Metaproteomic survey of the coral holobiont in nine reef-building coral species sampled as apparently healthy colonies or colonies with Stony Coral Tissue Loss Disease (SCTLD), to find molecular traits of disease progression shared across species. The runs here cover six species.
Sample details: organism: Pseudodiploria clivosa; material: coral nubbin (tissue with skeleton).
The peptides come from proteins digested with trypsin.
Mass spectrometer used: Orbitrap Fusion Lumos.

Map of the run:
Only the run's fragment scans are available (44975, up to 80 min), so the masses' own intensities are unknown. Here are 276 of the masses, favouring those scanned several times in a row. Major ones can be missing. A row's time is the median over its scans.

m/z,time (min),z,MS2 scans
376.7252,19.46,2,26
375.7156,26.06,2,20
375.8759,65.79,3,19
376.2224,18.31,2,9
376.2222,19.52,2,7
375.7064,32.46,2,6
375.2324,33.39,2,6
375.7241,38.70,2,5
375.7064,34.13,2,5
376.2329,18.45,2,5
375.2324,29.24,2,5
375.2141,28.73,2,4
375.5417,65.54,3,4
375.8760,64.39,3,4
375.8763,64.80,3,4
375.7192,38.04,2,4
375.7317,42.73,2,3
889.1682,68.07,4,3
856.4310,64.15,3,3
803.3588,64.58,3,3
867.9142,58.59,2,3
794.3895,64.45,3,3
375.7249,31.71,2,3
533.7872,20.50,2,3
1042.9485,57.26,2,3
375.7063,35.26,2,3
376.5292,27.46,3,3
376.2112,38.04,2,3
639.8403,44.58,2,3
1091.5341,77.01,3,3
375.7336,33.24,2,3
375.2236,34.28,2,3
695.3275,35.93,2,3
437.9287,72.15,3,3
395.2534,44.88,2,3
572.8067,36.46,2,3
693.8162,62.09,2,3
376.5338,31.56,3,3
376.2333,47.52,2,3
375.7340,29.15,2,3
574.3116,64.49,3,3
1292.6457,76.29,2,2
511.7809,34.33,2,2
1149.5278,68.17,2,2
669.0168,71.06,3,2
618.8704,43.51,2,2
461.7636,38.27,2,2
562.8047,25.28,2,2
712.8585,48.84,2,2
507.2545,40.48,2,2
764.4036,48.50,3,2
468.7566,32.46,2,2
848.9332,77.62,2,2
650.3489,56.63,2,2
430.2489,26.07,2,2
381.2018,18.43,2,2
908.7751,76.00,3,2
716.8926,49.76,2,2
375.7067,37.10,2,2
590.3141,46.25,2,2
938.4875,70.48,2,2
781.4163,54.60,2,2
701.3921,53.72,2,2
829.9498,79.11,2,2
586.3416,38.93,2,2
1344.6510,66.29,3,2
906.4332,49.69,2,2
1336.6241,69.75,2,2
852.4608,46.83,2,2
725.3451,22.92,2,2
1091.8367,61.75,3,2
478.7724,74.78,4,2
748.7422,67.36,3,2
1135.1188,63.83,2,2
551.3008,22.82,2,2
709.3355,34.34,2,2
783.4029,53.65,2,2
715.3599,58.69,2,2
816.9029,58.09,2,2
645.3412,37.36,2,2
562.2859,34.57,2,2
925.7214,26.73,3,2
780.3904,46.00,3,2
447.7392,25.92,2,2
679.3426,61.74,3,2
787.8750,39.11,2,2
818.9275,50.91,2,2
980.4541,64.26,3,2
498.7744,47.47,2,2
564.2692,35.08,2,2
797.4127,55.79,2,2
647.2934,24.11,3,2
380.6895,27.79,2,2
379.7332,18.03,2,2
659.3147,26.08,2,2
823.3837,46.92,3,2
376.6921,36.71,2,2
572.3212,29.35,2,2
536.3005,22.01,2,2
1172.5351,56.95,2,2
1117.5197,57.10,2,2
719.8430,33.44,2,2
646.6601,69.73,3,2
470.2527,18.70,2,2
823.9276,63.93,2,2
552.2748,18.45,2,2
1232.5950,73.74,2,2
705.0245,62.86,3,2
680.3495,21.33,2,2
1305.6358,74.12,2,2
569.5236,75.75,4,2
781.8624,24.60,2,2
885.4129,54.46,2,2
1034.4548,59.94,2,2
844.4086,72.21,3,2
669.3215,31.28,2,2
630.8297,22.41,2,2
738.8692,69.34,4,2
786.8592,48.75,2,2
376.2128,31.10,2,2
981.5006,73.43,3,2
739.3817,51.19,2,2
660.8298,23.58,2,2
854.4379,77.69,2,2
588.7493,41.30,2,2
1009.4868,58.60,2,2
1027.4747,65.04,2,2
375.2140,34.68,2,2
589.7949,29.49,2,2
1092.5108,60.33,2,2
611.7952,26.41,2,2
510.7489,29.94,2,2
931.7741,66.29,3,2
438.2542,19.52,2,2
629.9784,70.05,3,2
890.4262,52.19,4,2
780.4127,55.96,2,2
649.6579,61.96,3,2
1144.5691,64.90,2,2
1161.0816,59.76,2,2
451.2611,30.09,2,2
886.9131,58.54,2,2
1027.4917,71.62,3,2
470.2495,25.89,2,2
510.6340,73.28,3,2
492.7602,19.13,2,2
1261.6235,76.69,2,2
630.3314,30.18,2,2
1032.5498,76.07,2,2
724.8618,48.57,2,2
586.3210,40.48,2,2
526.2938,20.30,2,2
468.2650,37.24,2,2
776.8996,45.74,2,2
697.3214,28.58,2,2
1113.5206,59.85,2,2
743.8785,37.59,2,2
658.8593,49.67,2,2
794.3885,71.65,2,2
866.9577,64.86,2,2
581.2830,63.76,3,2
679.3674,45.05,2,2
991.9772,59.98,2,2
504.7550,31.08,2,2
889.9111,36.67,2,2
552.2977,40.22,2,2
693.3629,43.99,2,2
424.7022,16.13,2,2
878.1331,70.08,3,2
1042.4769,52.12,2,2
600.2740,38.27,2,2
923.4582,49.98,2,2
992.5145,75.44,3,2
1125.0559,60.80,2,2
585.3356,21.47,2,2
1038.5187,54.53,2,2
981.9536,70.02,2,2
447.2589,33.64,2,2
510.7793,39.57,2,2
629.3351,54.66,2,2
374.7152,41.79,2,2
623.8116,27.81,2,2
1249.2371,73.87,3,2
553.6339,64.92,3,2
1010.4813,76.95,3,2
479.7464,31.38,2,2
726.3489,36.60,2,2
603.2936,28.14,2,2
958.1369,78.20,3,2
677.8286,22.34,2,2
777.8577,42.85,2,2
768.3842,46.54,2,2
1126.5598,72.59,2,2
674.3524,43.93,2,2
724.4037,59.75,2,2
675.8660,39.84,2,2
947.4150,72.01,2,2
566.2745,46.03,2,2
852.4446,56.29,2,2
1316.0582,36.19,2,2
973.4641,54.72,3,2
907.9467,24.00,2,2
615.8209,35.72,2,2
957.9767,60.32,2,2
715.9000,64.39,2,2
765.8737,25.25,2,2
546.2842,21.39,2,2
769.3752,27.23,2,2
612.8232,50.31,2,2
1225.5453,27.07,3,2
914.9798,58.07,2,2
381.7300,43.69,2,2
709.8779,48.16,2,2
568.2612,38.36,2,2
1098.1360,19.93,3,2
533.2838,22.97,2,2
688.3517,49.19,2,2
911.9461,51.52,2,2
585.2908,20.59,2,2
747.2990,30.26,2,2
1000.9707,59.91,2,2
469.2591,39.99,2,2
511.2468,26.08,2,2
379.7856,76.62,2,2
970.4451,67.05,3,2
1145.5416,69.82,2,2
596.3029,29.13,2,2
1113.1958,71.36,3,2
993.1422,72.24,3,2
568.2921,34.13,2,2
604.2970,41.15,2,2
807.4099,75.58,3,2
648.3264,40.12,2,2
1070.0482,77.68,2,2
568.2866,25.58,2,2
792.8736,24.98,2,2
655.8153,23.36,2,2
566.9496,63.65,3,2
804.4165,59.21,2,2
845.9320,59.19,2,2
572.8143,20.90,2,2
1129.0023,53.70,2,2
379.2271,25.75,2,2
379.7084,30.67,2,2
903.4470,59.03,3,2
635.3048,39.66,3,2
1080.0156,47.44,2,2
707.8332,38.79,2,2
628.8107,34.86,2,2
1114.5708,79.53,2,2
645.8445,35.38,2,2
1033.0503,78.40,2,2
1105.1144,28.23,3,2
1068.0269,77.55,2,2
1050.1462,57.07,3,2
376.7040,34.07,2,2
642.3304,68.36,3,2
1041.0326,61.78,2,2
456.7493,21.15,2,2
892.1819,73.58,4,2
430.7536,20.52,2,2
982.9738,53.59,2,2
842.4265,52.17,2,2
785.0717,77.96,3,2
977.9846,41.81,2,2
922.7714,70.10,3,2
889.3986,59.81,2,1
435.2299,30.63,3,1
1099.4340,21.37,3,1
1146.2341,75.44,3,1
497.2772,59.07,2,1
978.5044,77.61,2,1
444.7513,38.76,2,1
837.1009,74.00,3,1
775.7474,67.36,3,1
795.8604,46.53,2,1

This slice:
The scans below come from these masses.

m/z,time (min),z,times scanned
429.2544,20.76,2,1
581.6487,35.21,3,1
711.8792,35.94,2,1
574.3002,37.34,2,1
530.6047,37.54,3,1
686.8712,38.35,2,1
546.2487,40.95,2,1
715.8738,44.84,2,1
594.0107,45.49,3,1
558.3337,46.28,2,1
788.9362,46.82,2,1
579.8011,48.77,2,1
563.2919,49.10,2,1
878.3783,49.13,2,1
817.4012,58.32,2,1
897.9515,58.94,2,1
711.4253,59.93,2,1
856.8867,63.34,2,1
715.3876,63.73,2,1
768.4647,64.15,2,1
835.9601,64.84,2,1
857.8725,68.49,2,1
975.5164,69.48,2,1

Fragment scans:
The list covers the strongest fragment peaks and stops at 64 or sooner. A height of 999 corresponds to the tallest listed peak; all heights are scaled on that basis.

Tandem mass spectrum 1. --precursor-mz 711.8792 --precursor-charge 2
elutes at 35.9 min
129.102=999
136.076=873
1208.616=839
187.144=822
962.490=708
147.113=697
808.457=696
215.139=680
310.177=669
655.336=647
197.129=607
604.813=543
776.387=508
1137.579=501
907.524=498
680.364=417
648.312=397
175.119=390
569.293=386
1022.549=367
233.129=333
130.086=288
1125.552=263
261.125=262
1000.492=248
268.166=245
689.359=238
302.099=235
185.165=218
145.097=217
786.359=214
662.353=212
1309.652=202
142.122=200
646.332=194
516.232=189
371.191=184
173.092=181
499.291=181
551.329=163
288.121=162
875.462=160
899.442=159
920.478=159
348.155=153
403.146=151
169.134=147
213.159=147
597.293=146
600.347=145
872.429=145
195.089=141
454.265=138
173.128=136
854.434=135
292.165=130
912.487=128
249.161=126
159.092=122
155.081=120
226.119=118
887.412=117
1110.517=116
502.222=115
Interpreted peaks: 147.11 -> y1 | 310.18 -> y2 | 680.36 -> y5 | 808.46 -> y6 | 907.52 -> y7 | 454.27 -> y7^2 | 1022.55 -> y8 | 1137.58 -> y9 | 569.29 -> y9^2 | 1208.62 -> y10 | 604.81 -> y10^2 | 1309.65 -> y11 | 655.34 -> y11^2 | 215.14 -> b2 | 516.23 -> b5 | 872.43 -> b8 | 1000.49 -> b9 | 129.10 -> y1-H2O | 130.09 -> y1-NH3 | 292.17 -> y2-H2O | 662.35 -> y5-H2O | 646.33 -> y11-H2O^2 | 197.13 -> b2-H2O | 268.17 -> b3-H2O | 597.29 -> b6-H2O | 854.43 -> b8-H2O | 187.14 -> a2 | 145.10 -> internal TA-CO | 155.08 -> internal TA-H2O | 173.09 -> internal TA | 288.12 -> internal TAD | 302.10 -> internal ADD | 371.19 -> internal EQI | 403.15 -> internal TADD | 499.29 -> internal KEQI | 136.08 -> imm Y
Ranking:
1) LTADDVKEQIYK (confident, 99%)

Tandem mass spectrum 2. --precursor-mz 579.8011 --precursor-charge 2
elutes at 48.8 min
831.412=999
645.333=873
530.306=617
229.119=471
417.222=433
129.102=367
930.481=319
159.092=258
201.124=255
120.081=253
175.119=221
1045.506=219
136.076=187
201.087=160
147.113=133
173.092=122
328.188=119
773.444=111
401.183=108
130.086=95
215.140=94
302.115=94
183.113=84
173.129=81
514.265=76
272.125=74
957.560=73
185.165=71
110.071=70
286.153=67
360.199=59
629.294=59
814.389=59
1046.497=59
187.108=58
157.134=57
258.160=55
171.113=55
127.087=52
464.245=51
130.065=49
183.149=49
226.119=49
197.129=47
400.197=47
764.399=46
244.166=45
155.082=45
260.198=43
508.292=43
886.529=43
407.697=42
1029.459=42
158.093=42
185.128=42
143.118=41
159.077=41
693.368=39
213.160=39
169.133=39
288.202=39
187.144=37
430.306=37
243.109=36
Interpreted peaks: 175.12 -> y1 | 360.20 -> y3 | 417.22 -> y4 | 530.31 -> y5 | 645.33 -> y6 | 831.41 -> y7 | 930.48 -> y8 | 1045.51 -> y9 | 229.12 -> b2 | 328.19 -> b3 | 514.27 -> b4 | 629.29 -> b5 | 158.09 -> y1-NH3 | 286.15 -> y2-NH3 | 400.20 -> y4-NH3 | 814.39 -> y7-NH3 | 407.70 -> y7-NH3^2 | 201.12 -> a2 | 143.12 -> internal IG-CO | 171.11 -> internal IG | 243.11 -> internal GGQ | 302.12 -> internal WD | 401.18 -> internal N[+0.9840]VW | 159.09 -> imm W
Ranking:
1) LN[+0.9840]VWDIGGQR (confident, 99%)

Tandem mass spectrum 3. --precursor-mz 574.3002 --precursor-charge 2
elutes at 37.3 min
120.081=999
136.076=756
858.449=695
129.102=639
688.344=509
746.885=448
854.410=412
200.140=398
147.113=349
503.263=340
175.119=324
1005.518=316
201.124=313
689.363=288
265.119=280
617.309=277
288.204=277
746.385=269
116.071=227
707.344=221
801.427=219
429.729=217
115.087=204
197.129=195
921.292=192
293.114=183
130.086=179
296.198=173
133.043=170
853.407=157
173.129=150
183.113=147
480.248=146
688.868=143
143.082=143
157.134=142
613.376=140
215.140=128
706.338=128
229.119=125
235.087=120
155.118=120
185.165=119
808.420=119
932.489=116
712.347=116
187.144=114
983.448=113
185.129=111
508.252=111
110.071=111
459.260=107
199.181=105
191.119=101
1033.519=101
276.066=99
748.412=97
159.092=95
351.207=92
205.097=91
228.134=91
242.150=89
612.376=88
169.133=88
Interpreted peaks: 147.11 -> y1 | 351.21 -> y3 | 480.25 -> y4 | 617.31 -> y5 | 688.34 -> y6 | 801.43 -> y7 | 858.45 -> y8 | 429.73 -> y8^2 | 1005.52 -> y9 | 503.26 -> y9^2 | 143.08 -> b2 | 854.41 -> b9 | 129.10 -> y1-H2O | 130.09 -> y1-NH3 | 115.09 -> a2 | 242.15 -> internal GLA | 110.07 -> imm H | 120.08 -> imm F
Ranking:
1) AAFGLAHEGFK (confident, 99%)

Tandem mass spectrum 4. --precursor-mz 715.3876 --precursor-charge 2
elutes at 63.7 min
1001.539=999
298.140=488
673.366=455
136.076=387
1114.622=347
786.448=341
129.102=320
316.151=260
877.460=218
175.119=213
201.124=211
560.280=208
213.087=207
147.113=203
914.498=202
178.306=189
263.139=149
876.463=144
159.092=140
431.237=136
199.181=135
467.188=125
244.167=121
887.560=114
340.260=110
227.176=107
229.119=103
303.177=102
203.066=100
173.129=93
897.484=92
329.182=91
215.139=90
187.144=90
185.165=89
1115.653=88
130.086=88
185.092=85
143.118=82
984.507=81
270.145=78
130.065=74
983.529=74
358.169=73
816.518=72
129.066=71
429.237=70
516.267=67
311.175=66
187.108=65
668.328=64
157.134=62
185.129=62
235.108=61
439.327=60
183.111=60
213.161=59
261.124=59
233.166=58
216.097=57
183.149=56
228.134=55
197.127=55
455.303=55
Interpreted peaks: 175.12 -> y1 | 303.18 -> y3 | 431.24 -> y4 | 560.28 -> y5 | 673.37 -> y6 | 786.45 -> y7 | 914.50 -> y8 | 1001.54 -> y9 | 1114.62 -> y10 | 203.07 -> b2 | 316.15 -> b3 | 429.24 -> b4 | 516.27 -> b5 | 897.48 -> y8-NH3 | 983.53 -> y9-H2O | 984.51 -> y9-NH3 | 298.14 -> b3-H2O | 129.07 -> internal GA | 173.13 -> internal SL-CO | 183.11 -> internal SL-H2O | 199.18 -> internal LL-CO | 201.12 -> internal SL | 216.10 -> internal SQ | 227.18 -> internal LL | 311.18 -> internal LSQ-H2O | 329.18 -> internal LSQ
Ranking:
1) N[+0.9840]SLLSQILEQGAR (confident, 98%)

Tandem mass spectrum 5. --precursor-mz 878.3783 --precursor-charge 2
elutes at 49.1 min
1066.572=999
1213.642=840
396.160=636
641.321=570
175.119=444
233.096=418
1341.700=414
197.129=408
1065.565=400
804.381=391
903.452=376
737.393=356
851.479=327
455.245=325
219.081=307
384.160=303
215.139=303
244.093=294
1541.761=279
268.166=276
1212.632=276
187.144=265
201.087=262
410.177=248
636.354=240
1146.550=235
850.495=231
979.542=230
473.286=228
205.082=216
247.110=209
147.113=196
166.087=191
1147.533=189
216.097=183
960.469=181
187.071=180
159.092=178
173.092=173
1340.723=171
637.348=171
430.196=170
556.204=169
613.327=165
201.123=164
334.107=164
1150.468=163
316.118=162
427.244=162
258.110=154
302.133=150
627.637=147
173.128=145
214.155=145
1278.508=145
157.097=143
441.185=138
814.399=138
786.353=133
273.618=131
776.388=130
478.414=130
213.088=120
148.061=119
Interpreted peaks: 148.06 -> y1 | 205.08 -> y2 | 455.25 -> b4 | 641.32 -> b5 | 804.38 -> b6 | 903.45 -> b7 | 960.47 -> b8 | 1146.55 -> b10 | 187.07 -> y2-H2O | 316.12 -> y3-H2O | 427.24 -> a4 | 613.33 -> a5 | 776.39 -> a6 | 159.09 -> imm W
Ranking:
1) AFVHWYVGEGM[+15.9949]EEGE (fairly confident, 90%)

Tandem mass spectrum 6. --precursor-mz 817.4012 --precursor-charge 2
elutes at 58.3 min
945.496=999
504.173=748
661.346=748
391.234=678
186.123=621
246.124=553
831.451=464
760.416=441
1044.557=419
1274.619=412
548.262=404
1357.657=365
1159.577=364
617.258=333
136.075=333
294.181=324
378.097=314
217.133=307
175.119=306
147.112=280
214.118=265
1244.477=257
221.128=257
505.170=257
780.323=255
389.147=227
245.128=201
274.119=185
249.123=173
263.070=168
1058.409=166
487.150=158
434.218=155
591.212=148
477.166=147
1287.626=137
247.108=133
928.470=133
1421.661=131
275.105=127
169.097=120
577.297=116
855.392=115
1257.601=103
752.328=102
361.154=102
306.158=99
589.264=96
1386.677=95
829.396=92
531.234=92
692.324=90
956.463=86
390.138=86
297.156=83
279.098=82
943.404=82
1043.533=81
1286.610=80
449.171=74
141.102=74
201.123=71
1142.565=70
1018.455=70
Interpreted peaks: 175.12 -> y1 | 306.16 -> y2 | 434.22 -> y3 | 548.26 -> y4 | 661.35 -> y5 | 760.42 -> y6 | 831.45 -> y7 | 945.50 -> y8 | 1044.56 -> y9 | 214.12 -> b2 | 531.23 -> y4-NH3 | 928.47 -> y8-NH3 | 186.12 -> a2
Ranking:
1) NVMDEVNAVLNQMR at M+1 (fairly confident, 95%)

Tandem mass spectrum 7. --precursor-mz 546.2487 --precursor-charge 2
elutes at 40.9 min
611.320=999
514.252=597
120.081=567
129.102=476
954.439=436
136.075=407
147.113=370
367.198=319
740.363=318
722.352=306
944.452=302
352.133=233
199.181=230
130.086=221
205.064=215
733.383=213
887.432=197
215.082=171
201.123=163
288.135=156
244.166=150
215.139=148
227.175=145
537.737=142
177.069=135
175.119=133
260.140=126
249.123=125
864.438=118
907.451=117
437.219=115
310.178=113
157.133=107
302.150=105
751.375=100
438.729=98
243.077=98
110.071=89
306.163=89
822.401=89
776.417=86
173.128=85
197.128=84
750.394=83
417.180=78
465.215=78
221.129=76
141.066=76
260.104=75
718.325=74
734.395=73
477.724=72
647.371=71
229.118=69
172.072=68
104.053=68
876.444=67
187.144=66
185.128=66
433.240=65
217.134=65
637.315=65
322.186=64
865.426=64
Interpreted peaks: 147.11 -> y1 | 310.18 -> y2 | 367.20 -> y3 | 611.32 -> y5 | 306.16 -> y5^2 | 740.36 -> y6 | 887.43 -> y7 | 944.45 -> y8 | 205.06 -> b2 | 352.13 -> b3 | 129.10 -> y1-H2O | 130.09 -> y1-NH3 | 249.12 -> y4-NH3^2 | 722.35 -> y6-H2O | 141.07 -> b2-CH4SO | 288.14 -> b3-CH4SO | 417.18 -> b4-CH4SO | 718.33 -> b7-CH4SO | 177.07 -> a2 | 514.25 -> p-CH4SO^2 | 537.74 -> p-NH3^2 | 302.15 -> internal PFG | 465.22 -> internal PFGY | 104.05 -> imm M | 120.08 -> imm F | 136.08 -> imm Y
Ranking:
1) M[+15.9949]GFEPFGYK (confident, 99%)

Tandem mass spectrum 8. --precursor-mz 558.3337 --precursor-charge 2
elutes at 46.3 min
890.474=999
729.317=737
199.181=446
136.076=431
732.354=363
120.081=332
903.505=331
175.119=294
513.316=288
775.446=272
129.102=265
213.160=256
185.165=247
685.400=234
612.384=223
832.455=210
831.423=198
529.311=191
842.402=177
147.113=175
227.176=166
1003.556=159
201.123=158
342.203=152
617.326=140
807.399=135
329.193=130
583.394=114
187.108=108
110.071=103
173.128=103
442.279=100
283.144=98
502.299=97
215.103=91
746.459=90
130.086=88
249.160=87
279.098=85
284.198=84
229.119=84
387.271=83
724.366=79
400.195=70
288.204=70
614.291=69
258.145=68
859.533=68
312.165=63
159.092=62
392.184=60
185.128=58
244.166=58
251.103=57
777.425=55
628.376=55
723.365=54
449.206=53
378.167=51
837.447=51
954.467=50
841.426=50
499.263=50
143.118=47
Interpreted peaks: 175.12 -> y1 | 288.20 -> y2 | 529.31 -> y5 | 628.38 -> y6 | 685.40 -> y7 | 903.51 -> y9 | 213.16 -> b2 | 284.20 -> b3 | 185.17 -> a2 | 120.08 -> imm F
Ranking:
1) VLAFGVGPSIR (confident, 99%)
Further peaks fit a co-eluting peptide: LLDYVAIGPR, charge 2, m/z 558.83; its peaks: 227.18 -> b2 | 329.19 -> y3 | 342.20 -> b3 | 442.28 -> y4 | 513.32 -> y5 | 612.38 -> y6 | 775.45 -> y7 | 890.47 -> y8 | 1003.56 -> y9

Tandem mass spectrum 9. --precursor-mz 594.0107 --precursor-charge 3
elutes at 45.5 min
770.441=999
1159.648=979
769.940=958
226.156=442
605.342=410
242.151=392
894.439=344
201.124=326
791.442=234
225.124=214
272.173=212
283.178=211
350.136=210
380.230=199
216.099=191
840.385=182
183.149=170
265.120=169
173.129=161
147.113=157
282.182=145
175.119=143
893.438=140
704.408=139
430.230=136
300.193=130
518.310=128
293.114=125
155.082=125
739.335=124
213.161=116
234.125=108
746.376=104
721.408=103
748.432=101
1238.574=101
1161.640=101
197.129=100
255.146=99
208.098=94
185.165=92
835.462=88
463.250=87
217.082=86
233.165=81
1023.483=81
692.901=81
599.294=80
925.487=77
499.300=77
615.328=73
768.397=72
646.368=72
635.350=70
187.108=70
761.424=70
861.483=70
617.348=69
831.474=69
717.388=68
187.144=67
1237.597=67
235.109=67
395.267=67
Interpreted peaks: 175.12 -> y1 | 272.17 -> y2 | 518.31 -> y4 | 605.34 -> y5 | 704.41 -> y6 | 791.44 -> y7 | 1159.65 -> y11 | 692.90 -> y13^2 | 721.41 -> y14^2 | 769.94 -> y15^2 | 242.15 -> b2 | 255.15 -> y2-NH3 | 761.42 -> y15-NH3^2 | 225.12 -> b2-NH3 | 282.18 -> internal ISV-H2O | 283.18 -> internal GPK | 300.19 -> internal ISV | 380.23 -> internal PGPK | 770.44 -> y15^2 isotope
Ranking:
1) LQPGPKPGTISVSFVPR (confident, 99%)

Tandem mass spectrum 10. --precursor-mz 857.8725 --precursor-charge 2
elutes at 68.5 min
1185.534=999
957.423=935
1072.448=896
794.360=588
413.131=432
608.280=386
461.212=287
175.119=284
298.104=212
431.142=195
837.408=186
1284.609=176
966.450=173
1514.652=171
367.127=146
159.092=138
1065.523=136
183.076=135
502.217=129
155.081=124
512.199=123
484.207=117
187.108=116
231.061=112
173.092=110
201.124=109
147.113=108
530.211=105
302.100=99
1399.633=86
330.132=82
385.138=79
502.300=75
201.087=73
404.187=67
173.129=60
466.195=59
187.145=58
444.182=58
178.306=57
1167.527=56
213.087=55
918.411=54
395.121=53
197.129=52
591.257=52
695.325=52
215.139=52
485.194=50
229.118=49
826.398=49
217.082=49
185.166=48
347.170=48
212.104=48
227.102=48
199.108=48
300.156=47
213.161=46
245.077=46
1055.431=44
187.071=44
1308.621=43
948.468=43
Interpreted peaks: 175.12 -> y1 | 347.17 -> y3 | 404.19 -> y4 | 461.21 -> y5 | 608.28 -> y6 | 794.36 -> y7 | 957.42 -> y8 | 1072.45 -> y9 | 1185.53 -> y10 | 1284.61 -> y11 | 1399.63 -> y12 | 1514.65 -> y13 | 201.09 -> b2 | 431.14 -> b4 | 530.21 -> b5 | 444.18 -> y5-NH3 | 591.26 -> y6-NH3 | 1055.43 -> y9-NH3 | 1167.53 -> y10-H2O | 183.08 -> b2-H2O | 298.10 -> b3-H2O | 413.13 -> b4-H2O | 512.20 -> b5-H2O | 173.09 -> a2 | 502.22 -> a5 | 185.17 -> internal VL-CO | 187.07 -> internal AN[+0.9840] | 201.12 -> internal LN[+0.9840]-CO | 213.16 -> internal VL | 229.12 -> internal LN[+0.9840] | 231.06 -> internal N[+0.9840]D | 302.10 -> internal AN[+0.9840]D | 330.13 -> internal N[+0.9840]DV | 159.09 -> imm W
Ranking:
1) EAN[+0.9840]DVLN[+0.9840]YWFGGGDR (confident, 99%)

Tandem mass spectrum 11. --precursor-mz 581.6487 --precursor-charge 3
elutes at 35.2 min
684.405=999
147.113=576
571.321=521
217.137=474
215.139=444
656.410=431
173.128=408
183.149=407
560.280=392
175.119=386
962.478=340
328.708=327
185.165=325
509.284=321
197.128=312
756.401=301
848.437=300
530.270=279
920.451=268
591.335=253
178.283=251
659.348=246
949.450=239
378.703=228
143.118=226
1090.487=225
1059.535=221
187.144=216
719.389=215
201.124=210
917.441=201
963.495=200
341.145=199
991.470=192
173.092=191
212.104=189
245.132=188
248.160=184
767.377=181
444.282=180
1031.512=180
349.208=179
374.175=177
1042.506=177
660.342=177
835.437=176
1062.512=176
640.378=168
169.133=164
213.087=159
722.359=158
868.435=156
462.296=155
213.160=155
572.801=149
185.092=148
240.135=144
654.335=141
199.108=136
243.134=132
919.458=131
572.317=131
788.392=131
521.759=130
Interpreted peaks: 147.11 -> y1 | 248.16 -> y2 | 349.21 -> y3 | 462.30 -> y4 | 591.34 -> y5 | 719.39 -> y6 | 848.44 -> y7 | 962.48 -> y8 | 1059.54 -> y9 | 530.27 -> y9^2 | 571.32 -> b5 | 684.41 -> b6 | 444.28 -> y4-H2O | 1042.51 -> y9-NH3 | 521.76 -> y9-NH3^2 | 656.41 -> a6 | 341.15 -> internal PNE
Ranking:
1) ALRETLPNEQELTTK (confident, 99%)

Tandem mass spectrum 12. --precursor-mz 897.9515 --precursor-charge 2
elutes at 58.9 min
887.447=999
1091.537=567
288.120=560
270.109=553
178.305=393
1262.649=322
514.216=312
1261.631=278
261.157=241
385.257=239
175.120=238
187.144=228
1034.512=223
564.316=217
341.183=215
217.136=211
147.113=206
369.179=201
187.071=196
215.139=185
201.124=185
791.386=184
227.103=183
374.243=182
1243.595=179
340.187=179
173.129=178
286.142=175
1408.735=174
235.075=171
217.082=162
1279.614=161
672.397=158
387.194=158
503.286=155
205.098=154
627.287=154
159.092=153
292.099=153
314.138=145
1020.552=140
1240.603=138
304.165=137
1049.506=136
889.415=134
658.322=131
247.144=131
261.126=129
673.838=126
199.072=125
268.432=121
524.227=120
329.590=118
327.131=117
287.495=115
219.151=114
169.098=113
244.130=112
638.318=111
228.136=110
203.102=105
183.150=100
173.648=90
Interpreted peaks: 147.11 -> y1 | 261.16 -> y2 | 374.24 -> y3 | 503.29 -> y4 | 887.45 -> y8 | 1034.51 -> y9 | 1091.54 -> y10 | 1261.63 -> y12 | 1408.74 -> y13 | 187.07 -> b2 | 288.12 -> b3 | 387.19 -> b4 | 244.13 -> y2-NH3 | 270.11 -> b3-H2O | 369.18 -> b4-H2O | 228.14 -> internal GLG | 304.17 -> internal VFG | 514.22 -> internal PSEAE
Ranking:
1) AN[+0.9840]TVFGLGFPSEAELNK (confident, 98%)

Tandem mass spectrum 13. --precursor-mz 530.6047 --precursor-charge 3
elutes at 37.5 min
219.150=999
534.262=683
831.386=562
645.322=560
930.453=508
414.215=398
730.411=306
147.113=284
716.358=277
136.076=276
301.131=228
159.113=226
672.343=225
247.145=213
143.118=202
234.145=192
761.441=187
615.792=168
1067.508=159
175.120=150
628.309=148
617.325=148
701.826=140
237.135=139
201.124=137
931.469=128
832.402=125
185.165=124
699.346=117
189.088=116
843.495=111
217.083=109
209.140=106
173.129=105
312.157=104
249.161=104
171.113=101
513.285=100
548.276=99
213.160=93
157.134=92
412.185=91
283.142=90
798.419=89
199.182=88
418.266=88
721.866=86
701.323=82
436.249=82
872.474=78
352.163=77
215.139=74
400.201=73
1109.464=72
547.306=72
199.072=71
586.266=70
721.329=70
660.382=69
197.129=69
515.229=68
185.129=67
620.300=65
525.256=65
Interpreted peaks: 147.11 -> y1 | 234.15 -> y2 | 548.28 -> y5 | 645.32 -> y6 | 716.36 -> y7 | 831.39 -> y8 | 930.45 -> y9 | 1067.51 -> y10 | 534.26 -> y10^2 | 615.79 -> y11^2 | 721.87 -> y13^2 | 247.15 -> b2 | 525.26 -> y10-H2O^2 | 219.15 -> a2 | 185.17 -> internal VI-CO | 189.09 -> internal ES-CO | 199.07 -> internal ES-H2O | 209.14 -> internal HV-CO | 213.16 -> internal VI | 217.08 -> internal ES | 237.14 -> internal HV | 283.14 -> internal PGQ | 301.13 -> internal YH | 352.16 -> internal HVD | 400.20 -> internal YHV | 412.19 -> internal PGQE | 414.22 -> internal IYH | 513.29 -> internal VIYH | 515.23 -> internal YHVD | 136.08 -> imm Y
Ranking:
1) FVIYHVDAPGQESK (confident, 99%)

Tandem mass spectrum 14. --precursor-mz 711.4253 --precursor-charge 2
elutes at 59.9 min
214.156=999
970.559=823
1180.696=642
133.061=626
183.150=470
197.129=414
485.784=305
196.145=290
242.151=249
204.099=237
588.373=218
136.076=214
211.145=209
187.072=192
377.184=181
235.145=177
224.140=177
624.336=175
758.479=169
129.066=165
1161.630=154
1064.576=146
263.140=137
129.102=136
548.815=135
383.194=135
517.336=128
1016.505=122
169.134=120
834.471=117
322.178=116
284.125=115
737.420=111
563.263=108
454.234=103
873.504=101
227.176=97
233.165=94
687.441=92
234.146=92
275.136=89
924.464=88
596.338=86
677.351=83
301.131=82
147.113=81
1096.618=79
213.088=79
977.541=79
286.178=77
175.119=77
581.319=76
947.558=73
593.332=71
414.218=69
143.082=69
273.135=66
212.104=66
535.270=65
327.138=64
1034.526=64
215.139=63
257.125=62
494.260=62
Interpreted peaks: 147.11 -> y1 | 588.37 -> y6 | 687.44 -> y7 | 758.48 -> y8 | 873.50 -> y9 | 970.56 -> y10 | 485.78 -> y10^2 | 1180.70 -> y12 | 242.15 -> b2 | 834.47 -> b8 | 129.10 -> y1-H2O | 224.14 -> b2-H2O | 322.18 -> b3-NH3 | 214.16 -> a2 | 284.13 -> internal PDA | 383.19 -> internal PDAV | 494.26 -> internal PLPDA | 593.33 -> internal PLPDAV
Ranking:
1) QIPLPDAVSGLIAK (confident, 99%)

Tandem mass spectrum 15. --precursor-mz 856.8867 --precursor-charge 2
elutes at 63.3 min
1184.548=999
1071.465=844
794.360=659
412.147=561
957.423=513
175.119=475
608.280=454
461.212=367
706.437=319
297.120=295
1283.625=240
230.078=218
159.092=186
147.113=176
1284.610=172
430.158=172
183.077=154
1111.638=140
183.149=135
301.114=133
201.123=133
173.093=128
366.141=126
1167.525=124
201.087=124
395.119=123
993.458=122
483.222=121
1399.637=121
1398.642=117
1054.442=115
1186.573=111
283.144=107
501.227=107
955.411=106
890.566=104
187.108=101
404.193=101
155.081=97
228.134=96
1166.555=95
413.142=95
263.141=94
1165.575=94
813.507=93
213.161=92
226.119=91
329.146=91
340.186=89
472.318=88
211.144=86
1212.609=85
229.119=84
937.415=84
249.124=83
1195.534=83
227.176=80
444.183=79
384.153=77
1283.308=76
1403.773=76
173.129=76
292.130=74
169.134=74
Against scan 10, the neutral mass is about 1.97 Da lighter. Shared peaks include scan 10's b2, y1, y4, y5, y6, y7 and y8.
Interpreted peaks: 175.12 -> y1 | 404.19 -> y4 | 461.21 -> y5 | 608.28 -> y6 | 794.36 -> y7 | 957.42 -> y8 | 1071.47 -> y9 | 1184.55 -> y10 | 1283.63 -> y11 | 1398.64 -> y12 | 201.09 -> b2 | 430.16 -> b4 | 444.18 -> y5-NH3 | 1054.44 -> y9-NH3 | 1167.53 -> y10-NH3 | 183.08 -> b2-H2O | 297.12 -> b3-H2O | 412.15 -> b4-H2O | 173.09 -> a2 | 213.16 -> internal VL | 228.13 -> internal LN | 230.08 -> internal ND | 301.11 -> internal AND | 329.15 -> internal NDV | 159.09 -> imm W | 1399.64 -> y12 isotope
Ranking:
1) EANDVLNYWFGGGDR (confident, 99%)

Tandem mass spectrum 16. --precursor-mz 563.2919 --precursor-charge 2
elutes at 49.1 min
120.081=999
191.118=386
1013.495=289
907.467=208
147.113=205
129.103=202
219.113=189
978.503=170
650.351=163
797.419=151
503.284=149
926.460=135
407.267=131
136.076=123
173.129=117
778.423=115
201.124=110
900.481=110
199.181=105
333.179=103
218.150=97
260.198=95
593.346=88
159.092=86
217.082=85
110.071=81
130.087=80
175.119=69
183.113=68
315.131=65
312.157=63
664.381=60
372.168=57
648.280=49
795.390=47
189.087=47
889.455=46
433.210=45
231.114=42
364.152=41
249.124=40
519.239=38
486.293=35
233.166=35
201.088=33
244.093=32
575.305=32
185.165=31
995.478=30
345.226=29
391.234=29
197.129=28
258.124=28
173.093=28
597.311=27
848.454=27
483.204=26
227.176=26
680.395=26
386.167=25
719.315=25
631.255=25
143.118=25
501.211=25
Interpreted peaks: 147.11 -> y1 | 260.20 -> y2 | 407.27 -> y3 | 593.35 -> y4 | 664.38 -> y5 | 778.42 -> y6 | 907.47 -> y7 | 978.50 -> y8 | 219.11 -> b2 | 719.32 -> b6 | 129.10 -> y1-H2O | 130.09 -> y1-NH3 | 889.46 -> y7-H2O | 191.12 -> a2 | 173.09 -> internal AE-CO | 201.09 -> internal AE | 244.09 -> internal EN | 258.12 -> internal AW | 315.13 -> internal AEN | 372.17 -> internal NAW | 386.17 -> internal AENA | 501.21 -> internal ENAW | 519.24 -> internal NAWF | 120.08 -> imm F | 159.09 -> imm W
Ranking:
1) FAENAWFIK (confident, 99%)
Further peaks fit a co-eluting peptide: ISEFFGIDAK, charge 2, m/z 563.79; its peaks: 201.12 -> b2 | 218.15 -> y2 | 333.18 -> y3 | 503.28 -> y5 | 650.35 -> y6 | 797.42 -> y7 | 926.46 -> y8 | 1013.50 -> y9

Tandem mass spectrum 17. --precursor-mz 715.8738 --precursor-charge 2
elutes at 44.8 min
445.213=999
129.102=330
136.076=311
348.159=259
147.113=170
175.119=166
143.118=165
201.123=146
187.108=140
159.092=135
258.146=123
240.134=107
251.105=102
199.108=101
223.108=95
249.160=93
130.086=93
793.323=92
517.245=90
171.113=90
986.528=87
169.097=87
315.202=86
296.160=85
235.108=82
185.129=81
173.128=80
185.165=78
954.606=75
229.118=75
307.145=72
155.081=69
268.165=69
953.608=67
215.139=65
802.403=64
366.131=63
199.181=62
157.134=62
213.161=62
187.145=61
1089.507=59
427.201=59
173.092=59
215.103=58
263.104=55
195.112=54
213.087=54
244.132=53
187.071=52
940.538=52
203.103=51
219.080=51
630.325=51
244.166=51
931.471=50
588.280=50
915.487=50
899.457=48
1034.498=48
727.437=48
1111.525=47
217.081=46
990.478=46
Interpreted peaks: 251.11 -> y2 | 348.16 -> y3 | 445.21 -> y4 | 517.25 -> b4 | 630.33 -> b5 | 802.40 -> b7 | 915.49 -> b8 | 986.53 -> b9 | 427.20 -> y4-H2O | 296.16 -> internal PPT
Ranking:
1) MQKEITALAPPTM (confident, 99%)

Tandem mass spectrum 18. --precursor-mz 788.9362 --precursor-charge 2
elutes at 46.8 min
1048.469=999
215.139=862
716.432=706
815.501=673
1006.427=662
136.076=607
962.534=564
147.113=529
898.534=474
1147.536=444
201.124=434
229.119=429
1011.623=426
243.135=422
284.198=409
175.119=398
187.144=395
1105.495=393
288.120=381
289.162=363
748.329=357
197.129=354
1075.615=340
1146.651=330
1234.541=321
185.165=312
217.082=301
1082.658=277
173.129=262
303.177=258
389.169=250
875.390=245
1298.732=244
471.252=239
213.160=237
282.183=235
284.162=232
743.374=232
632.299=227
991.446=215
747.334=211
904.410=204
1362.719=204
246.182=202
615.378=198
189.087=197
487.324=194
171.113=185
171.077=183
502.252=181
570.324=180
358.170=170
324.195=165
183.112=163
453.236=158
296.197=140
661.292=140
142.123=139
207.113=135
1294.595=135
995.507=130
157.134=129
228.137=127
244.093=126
Interpreted peaks: 147.11 -> y1 | 246.18 -> y2 | 487.32 -> y4 | 615.38 -> y5 | 716.43 -> y6 | 815.50 -> y7 | 962.53 -> y8 | 1075.62 -> y9 | 1146.65 -> y10 | 1362.72 -> y12 | 215.14 -> b2 | 502.25 -> b5 | 898.53 -> y8-CH4SO | 1011.62 -> y9-CH4SO | 1082.66 -> y10-CH4SO | 1298.73 -> y12-CH4SO | 197.13 -> b2-H2O | 284.16 -> b3-H2O | 187.14 -> a2 | 288.12 -> internal SEA | 358.17 -> internal TQQ | 389.17 -> internal TSEA
Ranking:
1) ITSEALM[+15.9949]VTQQLVK (confident, 99%)
Further peaks fit a co-eluting peptide: GLLFVGSGVSGGEDGAR, charge 2, m/z 789.40; its peaks: 171.11 -> b2 | 175.12 -> y1 | 284.20 -> b3 | 303.18 -> y3 | 661.29 -> y7 | 904.41 -> y10 | 991.45 -> y11 | 1048.47 -> y12 | 1147.54 -> y13 | 1294.60 -> y14

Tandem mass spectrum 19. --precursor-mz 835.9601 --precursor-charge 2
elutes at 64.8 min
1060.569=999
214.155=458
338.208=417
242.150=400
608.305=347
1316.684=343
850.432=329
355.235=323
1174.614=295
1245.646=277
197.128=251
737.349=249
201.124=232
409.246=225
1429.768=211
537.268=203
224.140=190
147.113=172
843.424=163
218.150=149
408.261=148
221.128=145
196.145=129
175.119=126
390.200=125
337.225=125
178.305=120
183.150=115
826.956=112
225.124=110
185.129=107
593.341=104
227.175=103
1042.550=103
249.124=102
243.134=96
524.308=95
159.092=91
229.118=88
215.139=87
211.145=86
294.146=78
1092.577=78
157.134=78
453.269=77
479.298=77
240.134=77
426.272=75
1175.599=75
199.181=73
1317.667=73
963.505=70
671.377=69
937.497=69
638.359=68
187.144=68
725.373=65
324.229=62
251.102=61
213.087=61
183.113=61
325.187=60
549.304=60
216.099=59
Interpreted peaks: 147.11 -> y1 | 218.15 -> y2 | 390.20 -> y4 | 537.27 -> y5 | 608.31 -> y6 | 737.35 -> y7 | 850.43 -> y8 | 1060.57 -> y10 | 1174.61 -> y11 | 1245.65 -> y12 | 1316.68 -> y13 | 1429.77 -> y14 | 242.15 -> b2 | 355.24 -> b3 | 426.27 -> b4 | 201.12 -> y2-NH3 | 1042.55 -> y10-H2O | 224.14 -> b2-H2O | 225.12 -> b2-NH3 | 337.23 -> b3-H2O | 338.21 -> b3-NH3 | 408.26 -> b4-H2O | 409.25 -> b4-NH3 | 479.30 -> b5-H2O | 593.34 -> b6-H2O | 214.16 -> a2 | 826.96 -> p-H2O^2 | 157.13 -> internal LA-CO | 183.15 -> internal PI-CO | 185.13 -> internal LA | 199.18 -> internal LL-CO | 211.15 -> internal PI | 215.14 -> internal LE-CO | 227.18 -> internal LL | 243.13 -> internal LE | 324.23 -> internal PIL | 325.19 -> internal NPI | 453.27 -> internal PILE | 524.31 -> internal PILEA | 671.38 -> internal PILEAF
Ranking:
1) QLLAANPILEAFGN[+0.9840]AK (confident, 98%)

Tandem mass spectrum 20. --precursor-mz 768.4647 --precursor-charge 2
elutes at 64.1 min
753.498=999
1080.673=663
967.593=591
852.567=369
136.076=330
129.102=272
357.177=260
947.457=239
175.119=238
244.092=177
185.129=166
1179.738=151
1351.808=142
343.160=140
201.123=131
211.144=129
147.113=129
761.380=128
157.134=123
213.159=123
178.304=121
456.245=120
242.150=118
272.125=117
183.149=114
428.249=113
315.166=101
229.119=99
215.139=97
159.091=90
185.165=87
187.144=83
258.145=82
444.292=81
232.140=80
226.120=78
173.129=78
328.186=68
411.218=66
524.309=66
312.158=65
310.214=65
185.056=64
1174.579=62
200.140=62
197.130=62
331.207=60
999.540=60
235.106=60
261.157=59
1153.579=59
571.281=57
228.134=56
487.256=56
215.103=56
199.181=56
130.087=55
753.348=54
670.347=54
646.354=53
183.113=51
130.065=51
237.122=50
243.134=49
Interpreted peaks: -
Ranking: no reliable match

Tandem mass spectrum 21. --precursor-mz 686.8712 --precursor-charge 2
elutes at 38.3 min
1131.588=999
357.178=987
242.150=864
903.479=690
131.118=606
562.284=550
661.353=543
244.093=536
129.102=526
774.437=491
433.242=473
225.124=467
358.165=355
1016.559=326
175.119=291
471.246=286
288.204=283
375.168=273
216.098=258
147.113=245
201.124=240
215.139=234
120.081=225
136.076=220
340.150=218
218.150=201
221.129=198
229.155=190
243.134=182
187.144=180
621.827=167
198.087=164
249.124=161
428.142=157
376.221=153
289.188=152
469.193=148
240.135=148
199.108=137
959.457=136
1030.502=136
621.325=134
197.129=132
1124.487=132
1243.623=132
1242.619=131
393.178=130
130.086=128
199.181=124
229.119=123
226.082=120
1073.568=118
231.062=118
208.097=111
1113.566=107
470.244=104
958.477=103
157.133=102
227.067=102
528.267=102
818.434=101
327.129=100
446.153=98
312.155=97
Interpreted peaks: 147.11 -> y1 | 218.15 -> y2 | 289.19 -> y3 | 376.22 -> y4 | 433.24 -> y5 | 562.28 -> y6 | 661.35 -> y7 | 774.44 -> y8 | 903.48 -> y9 | 1016.56 -> y10 | 1131.59 -> y11 | 242.15 -> b2 | 357.18 -> b3 | 129.10 -> y1-H2O | 130.09 -> y1-NH3 | 201.12 -> y2-NH3 | 1242.62 -> y12-NH3 | 621.33 -> y12-H2O^2 | 225.12 -> b2-NH3 | 340.15 -> b3-NH3 | 198.09 -> internal GSA-H2O | 215.14 -> internal IE-CO | 216.10 -> internal GSA | 229.12 -> internal DI | 243.13 -> internal IE | 244.09 -> internal QD | 471.25 -> internal DIEI | 621.83 -> y12-H2O^2 isotope | 1243.62 -> y12-NH3 isotope
Ranking:
1) LQDIEIVEGSAAK (confident, 99%)

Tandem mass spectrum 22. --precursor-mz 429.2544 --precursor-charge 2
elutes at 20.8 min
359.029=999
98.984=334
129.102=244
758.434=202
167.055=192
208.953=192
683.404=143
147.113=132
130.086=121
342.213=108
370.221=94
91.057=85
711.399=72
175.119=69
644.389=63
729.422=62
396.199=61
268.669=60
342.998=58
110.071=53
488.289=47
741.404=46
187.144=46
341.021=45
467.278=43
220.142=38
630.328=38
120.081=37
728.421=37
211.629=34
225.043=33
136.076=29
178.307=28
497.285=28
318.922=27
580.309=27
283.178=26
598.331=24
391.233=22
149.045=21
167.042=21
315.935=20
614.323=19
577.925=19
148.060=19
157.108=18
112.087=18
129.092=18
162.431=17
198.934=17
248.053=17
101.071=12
Interpreted peaks: 147.11 -> y1 | 391.23 -> y3 | 488.29 -> y4 | 644.39 -> y5 | 758.43 -> y6 | 370.22 -> b3 | 467.28 -> b4 | 711.40 -> b6 | 129.10 -> y1-H2O | 130.09 -> y1-NH3 | 741.40 -> y6-NH3 | 683.40 -> a6 | 112.09 -> imm R-NH3 | 120.08 -> imm F
Ranking:
1) VNRPPFK (fairly confident, 85%)

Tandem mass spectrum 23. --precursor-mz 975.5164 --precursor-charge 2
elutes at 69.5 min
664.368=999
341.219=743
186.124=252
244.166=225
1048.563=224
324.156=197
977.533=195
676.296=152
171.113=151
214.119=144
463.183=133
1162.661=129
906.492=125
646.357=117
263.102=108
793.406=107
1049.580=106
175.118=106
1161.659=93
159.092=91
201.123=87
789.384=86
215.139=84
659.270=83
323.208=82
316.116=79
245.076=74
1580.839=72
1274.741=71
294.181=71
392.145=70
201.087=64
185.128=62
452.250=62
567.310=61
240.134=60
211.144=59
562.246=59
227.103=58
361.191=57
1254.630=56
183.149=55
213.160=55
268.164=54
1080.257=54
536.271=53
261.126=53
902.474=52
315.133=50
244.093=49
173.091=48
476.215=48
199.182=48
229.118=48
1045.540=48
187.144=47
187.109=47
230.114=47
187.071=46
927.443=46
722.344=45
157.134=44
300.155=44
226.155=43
Interpreted peaks: 244.17 -> y2 | 341.22 -> y3 | 567.31 -> y5 | 664.37 -> y6 | 793.41 -> y7 | 906.49 -> y8 | 977.53 -> y9 | 1048.56 -> y10 | 1161.66 -> y11 | 1274.74 -> y12 | 214.12 -> b2 | 361.19 -> b3 | 476.22 -> b4 | 676.30 -> b6 | 789.38 -> b7 | 902.47 -> b8 | 226.16 -> y2-H2O | 323.21 -> y3-H2O | 452.25 -> y4-H2O | 646.36 -> y6-H2O | 659.27 -> b6-NH3 | 186.12 -> a2 | 157.13 -> internal AI-CO | 173.09 -> internal EA-CO | 185.13 -> internal AI | 201.09 -> internal EA | 227.10 -> internal EP | 245.08 -> internal DE | 263.10 -> internal FD | 316.12 -> internal DEA | 324.16 -> internal EPP | 392.15 -> internal FDE | 463.18 -> internal FDEA | 1162.66 -> y11 isotope
Ranking:
1) NVFDEAILAALEPPEPPK (leaning, 75%)

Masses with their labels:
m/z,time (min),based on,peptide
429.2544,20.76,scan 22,VNRPPFK
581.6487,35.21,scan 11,ALRETLPNEQELTTK
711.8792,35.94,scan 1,LTADDVKEQIYK
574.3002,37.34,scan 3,AAFGLAHEGFK
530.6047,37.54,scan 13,FVIYHVDAPGQESK
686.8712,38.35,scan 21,LQDIEIVEGSAAK
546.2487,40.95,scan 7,M[+15.9949]GFEPFGYK
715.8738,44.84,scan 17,MQKEITALAPPTM
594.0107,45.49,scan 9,LQPGPKPGTISVSFVPR
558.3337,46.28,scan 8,VLAFGVGPSIR
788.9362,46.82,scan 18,ITSEALM[+15.9949]VTQQLVK
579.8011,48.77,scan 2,LN[+0.9840]VWDIGGQR
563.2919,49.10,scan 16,FAENAWFIK
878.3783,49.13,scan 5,AFVHWYVGEGM[+15.9949]EEGE
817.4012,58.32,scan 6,NVMDEVNAVLNQMR at M+1
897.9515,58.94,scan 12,AN[+0.9840]TVFGLGFPSEAELNK
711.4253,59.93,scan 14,QIPLPDAVSGLIAK
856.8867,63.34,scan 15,EANDVLNYWFGGGDR
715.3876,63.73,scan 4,N[+0.9840]SLLSQILEQGAR
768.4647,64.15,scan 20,unassigned
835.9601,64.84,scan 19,QLLAANPILEAFGN[+0.9840]AK
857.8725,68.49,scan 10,EAN[+0.9840]DVLN[+0.9840]YWFGGGDR
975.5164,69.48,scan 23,NVFDEAILAALEPPEPPK (uncertain)